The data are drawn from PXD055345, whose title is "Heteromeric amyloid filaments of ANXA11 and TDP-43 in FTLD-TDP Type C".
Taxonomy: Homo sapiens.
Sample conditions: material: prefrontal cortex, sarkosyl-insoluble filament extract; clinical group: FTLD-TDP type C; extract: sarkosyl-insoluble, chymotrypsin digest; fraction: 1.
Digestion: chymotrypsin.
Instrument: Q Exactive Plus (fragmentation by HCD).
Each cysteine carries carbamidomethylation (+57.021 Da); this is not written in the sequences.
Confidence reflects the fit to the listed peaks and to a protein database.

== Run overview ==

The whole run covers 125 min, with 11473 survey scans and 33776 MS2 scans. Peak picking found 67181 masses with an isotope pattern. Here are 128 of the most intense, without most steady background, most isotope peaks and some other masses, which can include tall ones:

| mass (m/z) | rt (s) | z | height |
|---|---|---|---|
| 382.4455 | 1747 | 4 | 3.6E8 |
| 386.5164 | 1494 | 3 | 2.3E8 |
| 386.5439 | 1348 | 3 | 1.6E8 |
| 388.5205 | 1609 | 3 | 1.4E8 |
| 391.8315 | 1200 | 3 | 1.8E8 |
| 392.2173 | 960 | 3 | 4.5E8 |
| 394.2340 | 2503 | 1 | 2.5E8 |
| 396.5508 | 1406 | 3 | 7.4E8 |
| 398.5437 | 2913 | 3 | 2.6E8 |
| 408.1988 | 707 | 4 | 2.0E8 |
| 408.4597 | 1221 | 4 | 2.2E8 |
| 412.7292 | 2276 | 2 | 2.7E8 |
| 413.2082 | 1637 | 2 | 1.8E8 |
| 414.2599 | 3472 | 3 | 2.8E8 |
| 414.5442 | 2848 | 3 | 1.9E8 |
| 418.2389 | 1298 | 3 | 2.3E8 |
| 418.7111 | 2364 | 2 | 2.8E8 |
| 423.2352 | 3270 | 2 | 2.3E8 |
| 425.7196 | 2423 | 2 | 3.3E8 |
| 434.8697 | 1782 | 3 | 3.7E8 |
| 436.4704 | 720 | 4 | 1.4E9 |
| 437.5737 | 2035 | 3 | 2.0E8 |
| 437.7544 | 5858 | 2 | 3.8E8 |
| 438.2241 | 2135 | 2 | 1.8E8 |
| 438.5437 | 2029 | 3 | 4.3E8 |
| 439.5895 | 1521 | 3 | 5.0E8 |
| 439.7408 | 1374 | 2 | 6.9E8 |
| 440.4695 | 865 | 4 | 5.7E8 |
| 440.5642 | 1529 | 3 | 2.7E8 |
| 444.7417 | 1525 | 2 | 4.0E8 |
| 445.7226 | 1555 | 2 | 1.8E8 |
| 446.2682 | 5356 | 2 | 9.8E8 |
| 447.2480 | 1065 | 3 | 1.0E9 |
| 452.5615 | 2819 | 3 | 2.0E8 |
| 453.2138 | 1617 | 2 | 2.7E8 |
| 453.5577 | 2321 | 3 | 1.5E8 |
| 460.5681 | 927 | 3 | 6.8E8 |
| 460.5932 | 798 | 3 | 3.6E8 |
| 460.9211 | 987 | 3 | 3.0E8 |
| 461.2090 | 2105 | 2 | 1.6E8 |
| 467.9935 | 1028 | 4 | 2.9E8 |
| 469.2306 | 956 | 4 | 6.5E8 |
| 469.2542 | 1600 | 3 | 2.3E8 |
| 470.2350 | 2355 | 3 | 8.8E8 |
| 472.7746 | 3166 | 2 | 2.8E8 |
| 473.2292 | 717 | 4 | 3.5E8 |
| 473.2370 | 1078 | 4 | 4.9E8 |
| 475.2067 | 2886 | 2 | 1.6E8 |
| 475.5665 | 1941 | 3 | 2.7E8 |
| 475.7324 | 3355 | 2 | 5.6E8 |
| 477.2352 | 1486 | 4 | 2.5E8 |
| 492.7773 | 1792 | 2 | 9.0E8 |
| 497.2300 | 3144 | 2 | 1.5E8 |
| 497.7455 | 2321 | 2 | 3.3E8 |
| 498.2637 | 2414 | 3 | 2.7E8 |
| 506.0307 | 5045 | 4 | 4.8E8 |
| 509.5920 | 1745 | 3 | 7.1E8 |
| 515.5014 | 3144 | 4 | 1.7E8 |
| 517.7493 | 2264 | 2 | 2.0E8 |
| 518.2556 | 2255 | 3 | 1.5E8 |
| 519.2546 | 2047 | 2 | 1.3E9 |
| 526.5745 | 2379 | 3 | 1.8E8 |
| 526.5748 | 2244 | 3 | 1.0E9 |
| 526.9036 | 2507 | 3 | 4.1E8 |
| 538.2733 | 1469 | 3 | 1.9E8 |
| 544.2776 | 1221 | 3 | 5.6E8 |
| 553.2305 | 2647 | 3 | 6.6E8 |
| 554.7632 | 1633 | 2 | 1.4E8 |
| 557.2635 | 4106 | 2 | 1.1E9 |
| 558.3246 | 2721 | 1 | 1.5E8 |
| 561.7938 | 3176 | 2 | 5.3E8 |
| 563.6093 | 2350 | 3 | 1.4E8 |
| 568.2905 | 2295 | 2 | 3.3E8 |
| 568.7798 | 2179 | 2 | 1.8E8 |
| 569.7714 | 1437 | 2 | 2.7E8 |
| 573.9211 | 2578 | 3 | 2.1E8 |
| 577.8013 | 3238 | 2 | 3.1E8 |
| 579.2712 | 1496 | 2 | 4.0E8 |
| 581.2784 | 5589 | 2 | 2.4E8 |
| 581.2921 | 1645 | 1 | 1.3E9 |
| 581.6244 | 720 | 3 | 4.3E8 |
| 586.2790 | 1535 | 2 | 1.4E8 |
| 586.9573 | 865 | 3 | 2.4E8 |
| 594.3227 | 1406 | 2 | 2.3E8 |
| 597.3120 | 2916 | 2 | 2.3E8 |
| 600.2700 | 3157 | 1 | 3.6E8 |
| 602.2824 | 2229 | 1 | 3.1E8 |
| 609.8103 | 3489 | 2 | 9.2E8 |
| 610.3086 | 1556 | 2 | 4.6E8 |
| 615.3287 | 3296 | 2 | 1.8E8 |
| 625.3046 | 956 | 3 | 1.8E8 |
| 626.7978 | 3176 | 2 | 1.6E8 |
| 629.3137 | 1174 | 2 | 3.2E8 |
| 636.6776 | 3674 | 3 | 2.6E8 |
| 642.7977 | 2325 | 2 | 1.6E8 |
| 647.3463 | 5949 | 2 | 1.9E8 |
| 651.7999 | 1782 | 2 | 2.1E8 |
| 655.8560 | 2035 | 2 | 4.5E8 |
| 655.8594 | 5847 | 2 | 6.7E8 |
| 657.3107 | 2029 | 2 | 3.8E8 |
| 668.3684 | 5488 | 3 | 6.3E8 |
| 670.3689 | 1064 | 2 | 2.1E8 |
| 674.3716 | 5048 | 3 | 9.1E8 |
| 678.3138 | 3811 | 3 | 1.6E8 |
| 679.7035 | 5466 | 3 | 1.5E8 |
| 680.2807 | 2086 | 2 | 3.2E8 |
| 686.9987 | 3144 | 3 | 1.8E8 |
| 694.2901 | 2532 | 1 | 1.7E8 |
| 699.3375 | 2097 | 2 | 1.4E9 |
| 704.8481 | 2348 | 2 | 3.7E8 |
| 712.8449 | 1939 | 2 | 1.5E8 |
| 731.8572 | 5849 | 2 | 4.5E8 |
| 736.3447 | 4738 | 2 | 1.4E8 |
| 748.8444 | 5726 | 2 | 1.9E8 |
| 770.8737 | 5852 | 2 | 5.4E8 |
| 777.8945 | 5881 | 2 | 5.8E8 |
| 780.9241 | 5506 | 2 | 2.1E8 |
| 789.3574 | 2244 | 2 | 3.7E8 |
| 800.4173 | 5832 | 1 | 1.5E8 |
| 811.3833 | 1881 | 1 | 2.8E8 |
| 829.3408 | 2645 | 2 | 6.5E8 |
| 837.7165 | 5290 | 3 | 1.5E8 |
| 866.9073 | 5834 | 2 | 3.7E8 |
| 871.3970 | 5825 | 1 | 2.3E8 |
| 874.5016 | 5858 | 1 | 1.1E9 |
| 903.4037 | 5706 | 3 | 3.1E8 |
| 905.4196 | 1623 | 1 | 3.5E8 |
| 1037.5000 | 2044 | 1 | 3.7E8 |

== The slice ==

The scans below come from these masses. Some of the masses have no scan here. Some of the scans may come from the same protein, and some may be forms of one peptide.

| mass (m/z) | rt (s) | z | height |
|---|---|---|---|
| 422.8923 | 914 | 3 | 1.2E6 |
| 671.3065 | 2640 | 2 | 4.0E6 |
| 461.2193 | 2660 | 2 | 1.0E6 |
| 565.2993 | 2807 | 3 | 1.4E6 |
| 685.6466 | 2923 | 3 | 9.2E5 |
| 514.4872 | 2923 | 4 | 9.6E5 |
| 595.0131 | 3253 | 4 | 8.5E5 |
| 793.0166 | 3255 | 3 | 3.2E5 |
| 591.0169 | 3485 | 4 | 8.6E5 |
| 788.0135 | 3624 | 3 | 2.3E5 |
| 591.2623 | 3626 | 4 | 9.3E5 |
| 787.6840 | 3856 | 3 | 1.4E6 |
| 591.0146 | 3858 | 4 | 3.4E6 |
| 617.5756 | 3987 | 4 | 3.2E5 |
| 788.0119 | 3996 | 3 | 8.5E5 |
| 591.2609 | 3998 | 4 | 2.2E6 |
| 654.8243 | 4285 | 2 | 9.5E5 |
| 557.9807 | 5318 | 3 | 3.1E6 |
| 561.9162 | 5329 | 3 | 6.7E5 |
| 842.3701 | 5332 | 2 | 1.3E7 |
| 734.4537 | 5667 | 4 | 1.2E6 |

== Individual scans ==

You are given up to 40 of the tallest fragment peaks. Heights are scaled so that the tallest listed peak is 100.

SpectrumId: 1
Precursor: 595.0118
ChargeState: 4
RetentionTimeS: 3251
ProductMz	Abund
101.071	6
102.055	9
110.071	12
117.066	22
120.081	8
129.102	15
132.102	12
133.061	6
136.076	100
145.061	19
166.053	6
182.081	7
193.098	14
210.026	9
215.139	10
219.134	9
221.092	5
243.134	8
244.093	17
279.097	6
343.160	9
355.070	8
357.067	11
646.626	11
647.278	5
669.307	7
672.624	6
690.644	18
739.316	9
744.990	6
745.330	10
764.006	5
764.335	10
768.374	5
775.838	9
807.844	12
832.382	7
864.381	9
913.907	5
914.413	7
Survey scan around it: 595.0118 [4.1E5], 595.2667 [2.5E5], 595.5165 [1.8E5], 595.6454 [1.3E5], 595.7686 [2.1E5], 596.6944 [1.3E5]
Peak annotations:
132.102,y1
219.134,y2
739.316,y12++
807.844,y13++
864.381,y14++
690.644,y17+++
764.006,y19+++
145.061,b2
832.382,y14-CH4SO++
117.066,a2
193.098,internal-GY-CO
221.092,internal-GY
244.093,internal-DQ
279.097,internal-YD
343.160,internal-DQV
101.071,imm Q
102.055,imm E
110.071,imm H
136.076,imm Y
764.335,y19+++ 13C
Possible sequences:
1. SGYDQVLHEDETTNRM[+15.9949]HESL (prob. 90%)
From: Guanine nucleotide-binding protein G(o) subunit alpha (GNAO1, P09471)

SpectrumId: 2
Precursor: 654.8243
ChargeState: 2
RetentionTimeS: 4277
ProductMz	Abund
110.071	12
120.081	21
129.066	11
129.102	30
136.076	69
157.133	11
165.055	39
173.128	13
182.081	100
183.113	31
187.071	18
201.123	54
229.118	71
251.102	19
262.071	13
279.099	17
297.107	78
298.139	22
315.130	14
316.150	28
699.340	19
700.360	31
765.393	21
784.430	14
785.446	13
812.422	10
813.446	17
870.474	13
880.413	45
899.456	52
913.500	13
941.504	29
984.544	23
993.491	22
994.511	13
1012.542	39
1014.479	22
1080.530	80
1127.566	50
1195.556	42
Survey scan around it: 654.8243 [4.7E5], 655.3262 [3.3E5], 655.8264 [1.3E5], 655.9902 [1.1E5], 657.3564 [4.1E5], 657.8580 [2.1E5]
Peak annotations:
182.081,y1
297.107,y2
765.393,y7
880.413,y8
993.491,y9
1080.530,y10
1195.556,y11
229.118,b2
316.150,b3
700.360,b6
813.446,b7
870.474,b8
941.504,b9
1012.542,b10
1127.566,b11
279.099,y2-H2O
298.139,b3-H2O
201.123,a2
785.446,a7
984.544,a10
129.066,internal-GA
187.071,internal-AD
315.130,internal-GAAD
136.076,imm Y
Possible sequences:
1. LDSLDRIGAADY (prob. 99%)
From: Guanine nucleotide-binding protein G(o) subunit alpha (GNAO1, P09471)

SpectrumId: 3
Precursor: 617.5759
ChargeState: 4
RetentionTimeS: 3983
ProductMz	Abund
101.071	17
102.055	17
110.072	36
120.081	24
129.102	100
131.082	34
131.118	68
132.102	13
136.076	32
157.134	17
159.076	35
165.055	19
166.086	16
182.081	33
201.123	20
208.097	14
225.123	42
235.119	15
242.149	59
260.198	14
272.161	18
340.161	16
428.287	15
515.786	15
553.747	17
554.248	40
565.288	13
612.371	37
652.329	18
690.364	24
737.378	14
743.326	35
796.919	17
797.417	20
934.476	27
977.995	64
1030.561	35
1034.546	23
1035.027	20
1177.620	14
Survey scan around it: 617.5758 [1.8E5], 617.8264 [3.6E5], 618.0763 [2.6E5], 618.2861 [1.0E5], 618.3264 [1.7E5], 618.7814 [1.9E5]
Peak annotations:
132.102,y1
260.198,y2
428.287,y4
612.371,y6
1030.561,y10
515.786,y10++
1177.620,y11
796.919,y15++
934.476,y18++
977.995,y19++
652.329,y19+++
1034.546,y20++
242.149,b2
225.123,b2-NH3
131.082,internal-SA-CO
159.076,internal-SA
201.123,internal-LS
235.119,internal-PH
272.161,internal-SAL
101.071,imm Q
102.055,imm E
110.072,imm H
120.081,imm F
797.417,y15++ 13C
Possible sequences:
1. LQSALSSSTSAEKFPSPHPSPAKL (prob. 90%)
From: Etoposide-induced protein 2.4 homolog (EI24, O14681)

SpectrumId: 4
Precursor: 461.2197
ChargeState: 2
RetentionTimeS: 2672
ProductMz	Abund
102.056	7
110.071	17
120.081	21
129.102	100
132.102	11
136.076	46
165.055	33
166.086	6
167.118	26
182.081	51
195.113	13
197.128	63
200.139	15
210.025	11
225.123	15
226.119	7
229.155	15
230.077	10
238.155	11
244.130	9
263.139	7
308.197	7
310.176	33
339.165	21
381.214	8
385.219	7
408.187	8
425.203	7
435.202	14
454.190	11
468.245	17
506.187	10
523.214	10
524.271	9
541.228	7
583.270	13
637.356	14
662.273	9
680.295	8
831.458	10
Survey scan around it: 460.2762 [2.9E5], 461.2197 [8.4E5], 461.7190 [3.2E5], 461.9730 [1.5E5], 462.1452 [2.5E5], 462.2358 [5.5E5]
Peak annotations:
182.081,y1
310.176,y2
381.214,y3
468.245,y4
583.270,y5
225.123,b2
339.165,b3
454.190,b4
541.228,b5
680.295,y6-NH3
523.214,b5-H2O
197.128,a2
200.139,internal-AK
230.077,internal-ND
136.076,imm Y
Possible sequences:
1. [-17.0265]-QLNDSAKY (prob. 99%)
From: Guanine nucleotide-binding protein G(o) subunit alpha (GNAO1, P09471)

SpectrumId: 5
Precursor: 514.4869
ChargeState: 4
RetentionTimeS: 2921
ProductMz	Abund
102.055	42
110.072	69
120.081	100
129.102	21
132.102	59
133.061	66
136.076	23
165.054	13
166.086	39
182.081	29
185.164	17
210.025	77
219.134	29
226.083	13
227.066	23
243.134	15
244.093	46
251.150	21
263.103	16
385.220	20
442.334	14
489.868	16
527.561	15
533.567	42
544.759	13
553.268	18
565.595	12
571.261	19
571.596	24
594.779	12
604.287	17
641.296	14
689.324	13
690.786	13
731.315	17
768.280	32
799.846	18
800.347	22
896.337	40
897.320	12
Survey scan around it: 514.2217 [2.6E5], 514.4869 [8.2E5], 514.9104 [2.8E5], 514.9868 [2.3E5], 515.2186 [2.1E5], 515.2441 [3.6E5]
Peak annotations:
132.102,y1
219.134,y2
544.759,y9++
731.315,y12++
799.846,y13++
533.567,y13+++
571.261,y14+++
604.287,y15+++
244.093,b2
226.083,b2-H2O
227.066,b2-NH3
102.055,imm E
110.072,imm H
571.596,y14+++ 13C
800.347,y13++ 13C
Possible sequences:
1. DQVLHEDETTNRMHESL at M+1 (prob. 90%)
From: Guanine nucleotide-binding protein G(o) subunit alpha (GNAO1, P09471)

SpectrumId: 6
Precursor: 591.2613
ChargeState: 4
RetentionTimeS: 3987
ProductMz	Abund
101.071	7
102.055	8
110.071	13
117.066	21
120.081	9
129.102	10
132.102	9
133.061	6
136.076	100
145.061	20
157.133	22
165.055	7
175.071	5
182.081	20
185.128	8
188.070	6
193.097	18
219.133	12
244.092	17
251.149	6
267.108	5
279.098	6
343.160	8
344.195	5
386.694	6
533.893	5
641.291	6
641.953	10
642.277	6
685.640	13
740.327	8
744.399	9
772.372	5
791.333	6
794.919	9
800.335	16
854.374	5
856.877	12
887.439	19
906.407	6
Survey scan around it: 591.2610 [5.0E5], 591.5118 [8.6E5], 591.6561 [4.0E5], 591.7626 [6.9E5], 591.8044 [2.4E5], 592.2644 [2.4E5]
Relative to scan 1, the neutral mass is about 15.00 Da lighter. Shared peaks include that scan's b2, y1 and y2. Shifted by that mass, divided by the ion's charge: scan 1's y13++ to 800.335, y14++ to 856.877, y17+++ to 685.640.
Peak annotations:
132.102,y1
219.133,y2
772.372,y6
386.694,y6++
800.335,y13++
533.893,y13+++
856.877,y14++
906.407,y15++
685.640,y17+++
145.061,b2
791.333,y13-H2O++
117.066,a2
244.092,internal-DQ
251.149,internal-LH
267.108,internal-HE
279.098,internal-YD
343.160,internal-DQV
101.071,imm Q
102.055,imm E
110.071,imm H
136.076,imm Y
Possible sequences:
1. SGYDQVLHEDETTN[+0.9840]RMHESL (prob. 85%)
From: Guanine nucleotide-binding protein G(o) subunit alpha (GNAO1, P09471)

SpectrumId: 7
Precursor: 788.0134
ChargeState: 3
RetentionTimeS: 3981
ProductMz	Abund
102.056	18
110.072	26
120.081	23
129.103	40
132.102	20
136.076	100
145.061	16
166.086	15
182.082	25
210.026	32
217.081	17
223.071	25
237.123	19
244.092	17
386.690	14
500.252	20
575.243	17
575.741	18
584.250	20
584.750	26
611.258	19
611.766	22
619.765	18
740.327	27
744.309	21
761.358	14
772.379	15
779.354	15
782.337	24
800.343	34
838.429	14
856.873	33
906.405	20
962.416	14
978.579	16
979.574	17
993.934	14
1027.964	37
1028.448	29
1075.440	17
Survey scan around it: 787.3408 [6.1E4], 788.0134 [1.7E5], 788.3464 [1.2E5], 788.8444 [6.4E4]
The same neutral mass as scan 6, in a different charge state and at about the same time. Shared peaks include that scan's b2, y1, y6, y6++, y13++, y14++ and y15++.
Peak annotations:
132.102,y1
772.379,y6
386.690,y6++
800.343,y13++
856.873,y14++
906.405,y15++
1027.964,y17++
145.061,b2
782.337,precursor-NH3+++
102.056,imm E
110.072,imm H
136.076,imm Y
Possible sequences:
1. SGYDQVLHEDETTN[+0.9840]RMHESL (prob. 85%)
From: Guanine nucleotide-binding protein G(o) subunit alpha (GNAO1, P09471)

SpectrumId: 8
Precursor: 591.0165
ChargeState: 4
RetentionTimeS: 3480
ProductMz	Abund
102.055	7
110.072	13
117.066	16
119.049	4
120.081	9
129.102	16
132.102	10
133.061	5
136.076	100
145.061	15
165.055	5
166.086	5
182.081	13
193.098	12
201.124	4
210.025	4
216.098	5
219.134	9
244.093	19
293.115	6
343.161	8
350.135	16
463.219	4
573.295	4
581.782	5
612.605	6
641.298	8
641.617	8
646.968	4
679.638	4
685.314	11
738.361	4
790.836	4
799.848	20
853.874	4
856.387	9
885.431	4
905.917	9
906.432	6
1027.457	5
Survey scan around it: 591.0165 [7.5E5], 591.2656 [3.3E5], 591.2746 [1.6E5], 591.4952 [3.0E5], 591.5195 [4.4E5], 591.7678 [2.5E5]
Compared with scan 6, the neutral mass is about 0.98 Da lighter. Shared peaks include scan 6's b2, y1 and y2. Shifted by that mass, divided by the ion's charge: that scan's y13++ to 799.848, y14++ to 856.387, y15++ to 905.917, y17+++ to 685.314.
Peak annotations:
132.102,y1
219.134,y2
799.848,y13++
856.387,y14++
905.917,y15++
646.968,y16+++
1027.457,y17++
685.314,y17+++
145.061,b2
201.124,y2-H2O
790.836,y13-H2O++
117.066,a2
216.098,internal-TN
244.093,internal-DQ
343.161,internal-DQV
102.055,imm E
110.072,imm H
136.076,imm Y
Possible sequences:
1. SGYDQVLHEDETTNRMHESL (prob. 90%)
From: Guanine nucleotide-binding protein G(o) subunit alpha (GNAO1, P09471)

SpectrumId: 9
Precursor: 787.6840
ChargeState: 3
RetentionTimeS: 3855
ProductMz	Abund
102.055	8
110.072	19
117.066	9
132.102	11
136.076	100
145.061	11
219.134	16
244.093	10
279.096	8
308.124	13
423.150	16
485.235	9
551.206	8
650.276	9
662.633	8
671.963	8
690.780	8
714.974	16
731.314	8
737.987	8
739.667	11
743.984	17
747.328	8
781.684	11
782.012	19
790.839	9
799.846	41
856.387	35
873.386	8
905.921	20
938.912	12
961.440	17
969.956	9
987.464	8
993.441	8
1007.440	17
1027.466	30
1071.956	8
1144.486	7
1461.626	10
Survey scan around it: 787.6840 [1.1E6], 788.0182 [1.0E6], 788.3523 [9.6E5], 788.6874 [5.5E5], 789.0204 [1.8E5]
Same neutral mass as scan 8, in a different charge state, but 6 min later. Shared peaks include scan 8's b2, y1, y2, y13++, y14++, y15++ and y17++.
Peak annotations:
132.102,y1
219.134,y2
485.235,y4
987.464,y8
1461.626,y12
731.314,y12++
799.846,y13++
856.387,y14++
905.921,y15++
969.956,y16++
1027.466,y17++
739.667,y18+++
145.061,b2
308.124,b3
423.150,b4
551.206,b5
650.276,b6
1144.486,b10
873.386,b15++
938.912,b16++
1007.440,b17++
1071.956,b18++
790.839,y13-H2O++
961.440,y16-NH3++
117.066,a2
781.684,precursor-H2O+++
782.012,precursor-NH3+++
244.093,internal-DQ
279.096,internal-YD
102.055,imm E
110.072,imm H
136.076,imm Y
Possible sequences:
1. SGYDQVLHEDETTNRMHESL (prob. 99%)
From: Guanine nucleotide-binding protein G(o) subunit alpha (GNAO1, P09471)

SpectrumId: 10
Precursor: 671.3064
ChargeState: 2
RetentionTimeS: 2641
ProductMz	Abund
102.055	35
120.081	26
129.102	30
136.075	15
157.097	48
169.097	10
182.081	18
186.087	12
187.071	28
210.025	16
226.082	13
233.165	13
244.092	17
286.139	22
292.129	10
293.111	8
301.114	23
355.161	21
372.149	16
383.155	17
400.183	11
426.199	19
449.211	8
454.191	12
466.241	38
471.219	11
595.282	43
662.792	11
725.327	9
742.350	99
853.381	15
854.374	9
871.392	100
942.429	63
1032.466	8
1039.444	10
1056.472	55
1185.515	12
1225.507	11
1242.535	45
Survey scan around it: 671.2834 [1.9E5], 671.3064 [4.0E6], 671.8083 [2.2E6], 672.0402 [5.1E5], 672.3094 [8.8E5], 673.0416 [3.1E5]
Peak annotations:
182.081,y1
466.241,y3
595.282,y4
742.350,y5
871.392,y6
942.429,y7
1056.472,y8
1185.515,y9
1242.535,y10
157.097,b2
286.139,b3
400.183,b4
471.219,b5
1032.466,b9
292.129,y2-H2O
293.111,y2-NH3
449.211,y3-NH3
725.327,y5-NH3
853.381,y6-H2O
854.374,y6-NH3
1039.444,y8-NH3
1225.507,y10-NH3
383.155,b4-NH3
454.191,b5-NH3
129.102,a2
662.792,precursor-NH3++
186.087,internal-NA
187.071,internal-GE
226.082,internal-EN-H2O
244.092,internal-EN
301.114,internal-GEN
372.149,internal-GENA
102.055,imm E
120.081,imm F
136.075,imm Y
Possible sequences:
1. VGENAEFERQY (prob. 99%)
From: Succinyl-CoA:3-ketoacid coenzyme A transferase 1, mitochondrial (OXCT1, P55809)

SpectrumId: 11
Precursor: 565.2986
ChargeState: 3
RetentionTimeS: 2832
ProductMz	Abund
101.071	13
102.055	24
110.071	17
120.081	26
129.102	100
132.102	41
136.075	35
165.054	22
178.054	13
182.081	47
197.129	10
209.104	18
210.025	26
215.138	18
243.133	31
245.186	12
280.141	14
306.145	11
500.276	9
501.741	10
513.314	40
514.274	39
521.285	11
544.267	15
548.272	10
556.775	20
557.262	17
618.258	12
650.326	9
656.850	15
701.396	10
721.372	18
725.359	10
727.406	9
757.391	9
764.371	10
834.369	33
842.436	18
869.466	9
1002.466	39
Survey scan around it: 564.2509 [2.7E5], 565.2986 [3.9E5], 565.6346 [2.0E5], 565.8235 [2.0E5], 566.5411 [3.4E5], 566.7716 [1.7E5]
Peak annotations:
132.102,y1
245.186,y2
209.104,b2
280.141,b3
521.285,b5
650.326,b6
764.371,b7
725.359,b13++
514.274,y9-NH3++
101.071,imm Q
102.055,imm E
110.071,imm H
Possible sequences:
1. AHALQENATQKEQLL (prob. 99%)
From: General vesicular transport factor p115 (USO1, O60763)

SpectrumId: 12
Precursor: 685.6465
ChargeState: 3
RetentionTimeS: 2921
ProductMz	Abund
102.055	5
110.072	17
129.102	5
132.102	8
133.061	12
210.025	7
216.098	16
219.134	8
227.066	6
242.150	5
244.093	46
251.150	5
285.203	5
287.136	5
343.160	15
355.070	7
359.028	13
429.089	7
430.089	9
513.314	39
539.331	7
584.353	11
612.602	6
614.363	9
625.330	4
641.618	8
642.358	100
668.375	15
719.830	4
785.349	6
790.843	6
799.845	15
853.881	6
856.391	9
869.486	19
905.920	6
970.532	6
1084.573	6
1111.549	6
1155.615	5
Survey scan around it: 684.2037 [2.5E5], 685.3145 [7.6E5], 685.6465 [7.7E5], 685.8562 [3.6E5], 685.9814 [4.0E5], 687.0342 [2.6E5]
Peak annotations:
132.102,y1
219.134,y2
799.845,y13++
856.391,y14++
905.920,y15++
244.093,b2
343.160,b3
719.830,b12++
785.349,b13++
853.881,b14++
790.843,y13-H2O++
227.066,b2-NH3
216.098,a2
102.055,imm E
110.072,imm H
Possible sequences:
1. DQVLHEDETTNRMHESL at M+1 (prob. 99%)
From: Guanine nucleotide-binding protein G(o) subunit alpha (GNAO1, P09471)

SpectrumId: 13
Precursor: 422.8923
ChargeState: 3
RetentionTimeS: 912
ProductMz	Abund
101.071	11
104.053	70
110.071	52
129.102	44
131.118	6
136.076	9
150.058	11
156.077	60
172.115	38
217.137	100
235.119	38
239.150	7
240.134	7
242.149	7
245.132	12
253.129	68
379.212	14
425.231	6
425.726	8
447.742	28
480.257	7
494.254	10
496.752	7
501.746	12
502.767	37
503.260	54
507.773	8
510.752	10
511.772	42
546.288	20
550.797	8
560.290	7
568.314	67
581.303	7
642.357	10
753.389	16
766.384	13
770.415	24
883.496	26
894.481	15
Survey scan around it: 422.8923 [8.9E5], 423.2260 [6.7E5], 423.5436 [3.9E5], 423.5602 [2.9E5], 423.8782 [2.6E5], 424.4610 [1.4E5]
Peak annotations:
156.077,y1
253.129,y2
766.384,y6
894.481,y7
447.742,y7++
511.772,y8++
568.314,y9++
379.212,y9+++
245.132,b2
507.773,b8++
235.119,y2-H2O
502.767,y8-H2O++
503.260,y8-NH3++
217.137,a2
242.149,internal-LQ
101.071,imm Q
104.053,imm M
110.071,imm H
Possible sequences:
1. MLQKERVEPH (prob. 99%)
From: Alpha-tubulin N-acetyltransferase 1 (ATAT1, Q5SQI0)

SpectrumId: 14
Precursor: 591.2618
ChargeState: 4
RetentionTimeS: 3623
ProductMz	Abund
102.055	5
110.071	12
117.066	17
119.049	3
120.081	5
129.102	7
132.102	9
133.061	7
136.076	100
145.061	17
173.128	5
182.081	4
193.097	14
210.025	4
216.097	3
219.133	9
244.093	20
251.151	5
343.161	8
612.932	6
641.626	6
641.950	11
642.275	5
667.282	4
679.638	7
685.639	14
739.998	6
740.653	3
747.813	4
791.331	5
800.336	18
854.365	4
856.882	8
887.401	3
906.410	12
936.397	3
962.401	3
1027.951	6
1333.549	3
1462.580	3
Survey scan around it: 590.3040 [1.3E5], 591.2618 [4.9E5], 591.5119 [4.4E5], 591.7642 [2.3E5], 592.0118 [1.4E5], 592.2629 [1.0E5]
Same neutral mass as scan 7, in a different charge state, but 6 min earlier. Shared peaks include scan 7's b2, y1, y13++, y14++, y15++ and y17++.
Peak annotations:
132.102,y1
219.133,y2
887.401,y7
1333.549,y11
667.282,y11++
800.336,y13++
856.882,y14++
906.410,y15++
1027.951,y17++
685.639,y17+++
739.998,y18+++
145.061,b2
791.331,y13-H2O++
117.066,a2
216.097,internal-DQ-CO
244.093,internal-DQ
251.151,internal-LH
343.161,internal-DQV
102.055,imm E
110.071,imm H
136.076,imm Y
Possible sequences:
1. SGYDQVLHEDETTN[+0.9840]RMHESL (prob. 85%)
From: Guanine nucleotide-binding protein G(o) subunit alpha (GNAO1, P09471)

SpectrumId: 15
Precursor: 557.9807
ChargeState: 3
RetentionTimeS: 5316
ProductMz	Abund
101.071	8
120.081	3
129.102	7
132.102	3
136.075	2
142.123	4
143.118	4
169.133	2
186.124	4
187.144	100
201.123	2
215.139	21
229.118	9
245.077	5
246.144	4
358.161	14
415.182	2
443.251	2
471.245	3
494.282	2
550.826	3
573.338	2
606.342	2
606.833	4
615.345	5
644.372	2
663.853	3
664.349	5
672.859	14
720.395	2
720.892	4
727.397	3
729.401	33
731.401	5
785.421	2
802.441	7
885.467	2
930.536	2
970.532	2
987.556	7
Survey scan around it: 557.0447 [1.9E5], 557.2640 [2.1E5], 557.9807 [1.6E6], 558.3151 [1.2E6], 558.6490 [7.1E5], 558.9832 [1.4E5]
Peak annotations:
132.102,y1
246.144,y2
573.338,y5
644.372,y6
731.401,y7
802.441,y8
930.536,y9
987.556,y10
494.282,y10++
550.826,y11++
615.345,y12++
672.859,y13++
729.401,y14++
215.139,b2
443.251,b4
229.118,y2-NH3
785.421,y8-NH3
970.532,y10-NH3
606.342,y12-H2O++
606.833,y12-NH3++
663.853,y13-H2O++
664.349,y13-NH3++
720.395,y14-H2O++
720.892,y14-NH3++
187.144,a2
186.124,internal-GK
245.077,internal-DE
358.161,internal-IDE
415.182,internal-DELG
471.245,internal-IIDE
101.071,imm Q
Possible sequences:
1. TIIDELGKASAKAQNL (prob. 99%)
From: Alpha-tubulin N-acetyltransferase 1 (ATAT1, Q5SQI0)

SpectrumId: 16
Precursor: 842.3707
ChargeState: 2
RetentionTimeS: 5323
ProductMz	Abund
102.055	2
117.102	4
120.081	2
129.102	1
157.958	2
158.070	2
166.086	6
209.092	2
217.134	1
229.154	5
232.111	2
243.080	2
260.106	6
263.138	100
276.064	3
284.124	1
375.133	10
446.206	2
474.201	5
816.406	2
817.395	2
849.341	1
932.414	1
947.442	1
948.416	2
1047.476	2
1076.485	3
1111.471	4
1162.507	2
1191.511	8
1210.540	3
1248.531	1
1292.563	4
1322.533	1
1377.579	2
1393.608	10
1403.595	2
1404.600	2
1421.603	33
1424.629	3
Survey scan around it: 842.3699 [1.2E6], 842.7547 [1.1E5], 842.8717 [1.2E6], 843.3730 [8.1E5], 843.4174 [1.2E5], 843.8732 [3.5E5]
Peak annotations:
166.086,y1
263.138,y2
1111.471,y9
1210.540,y10
1424.629,y12
260.106,b2
375.133,b3
474.201,b4
816.406,b7
947.442,b8
1076.485,b9
1191.511,b10
1292.563,b11
1421.603,b12
1403.595,b12-H2O
232.111,a2
446.206,a4
1393.608,a12
276.064,internal-CD
102.055,imm E
120.081,imm F
1404.600,b12-H2O 13C
Possible sequences:
1. VCDVVSRMEDTEPF (prob. 99%)
From: Guanine nucleotide-binding protein G(o) subunit alpha (GNAO1, P09471)

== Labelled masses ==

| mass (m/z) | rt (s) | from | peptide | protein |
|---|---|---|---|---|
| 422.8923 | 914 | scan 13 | MLQKERVEPH | ATAT1 |
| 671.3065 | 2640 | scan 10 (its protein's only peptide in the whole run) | VGENAEFERQY | OXCT1 (rests on one peptide) |
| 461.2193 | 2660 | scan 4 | [-17.0265]-QLNDSAKY | GNAO1 |
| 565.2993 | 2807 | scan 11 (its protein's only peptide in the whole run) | AHALQENATQKEQLL | USO1 (rests on one peptide) |
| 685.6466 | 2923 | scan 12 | DQVLHEDETTNRMHESL at M+1 | GNAO1 |
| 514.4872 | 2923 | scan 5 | DQVLHEDETTNRMHESL at M+1 | GNAO1 |
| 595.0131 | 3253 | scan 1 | SGYDQVLHEDETTNRM[+15.9949]HESL | GNAO1 |
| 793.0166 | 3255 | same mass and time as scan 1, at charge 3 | SGYDQVLHEDETTNRM[+15.9949]HESL | GNAO1 |
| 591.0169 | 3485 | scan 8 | SGYDQVLHEDETTNRMHESL | GNAO1 |
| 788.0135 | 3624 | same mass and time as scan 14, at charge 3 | SGYDQVLHEDETTN[+0.9840]RMHESL | GNAO1 |
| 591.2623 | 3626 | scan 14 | SGYDQVLHEDETTN[+0.9840]RMHESL | GNAO1 |
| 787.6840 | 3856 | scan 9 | SGYDQVLHEDETTNRMHESL | GNAO1 |
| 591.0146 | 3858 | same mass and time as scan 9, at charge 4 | SGYDQVLHEDETTNRMHESL | GNAO1 |
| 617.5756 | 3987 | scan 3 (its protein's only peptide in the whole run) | LQSALSSSTSAEKFPSPHPSPAKL | EI24 (rests on one peptide) |
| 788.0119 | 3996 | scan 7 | SGYDQVLHEDETTN[+0.9840]RMHESL | GNAO1 |
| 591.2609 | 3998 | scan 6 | SGYDQVLHEDETTN[+0.9840]RMHESL | GNAO1 |
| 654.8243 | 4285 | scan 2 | LDSLDRIGAADY | GNAO1 |
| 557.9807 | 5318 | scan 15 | TIIDELGKASAKAQNL | ATAT1 |
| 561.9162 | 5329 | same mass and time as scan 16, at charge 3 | VCDVVSRMEDTEPF | GNAO1 |
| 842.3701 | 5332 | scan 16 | VCDVVSRMEDTEPF | GNAO1 |
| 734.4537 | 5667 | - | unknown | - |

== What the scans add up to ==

- Scans 1, 2, 4, 5, 6, 7, 8, 9, 12, 14 and 16: 5 peptides of Guanine nucleotide-binding protein G(o) subunit alpha (GNAO1, P09471). These scans cover residues 107-120, 148-155, 157-168 and 229-248 of its 354 residues.
- Scans 13 and 15: 2 peptides of Alpha-tubulin N-acetyltransferase 1 (ATAT1, Q5SQI0). These scans cover residues 45-60 and 143-152 of its 421 residues.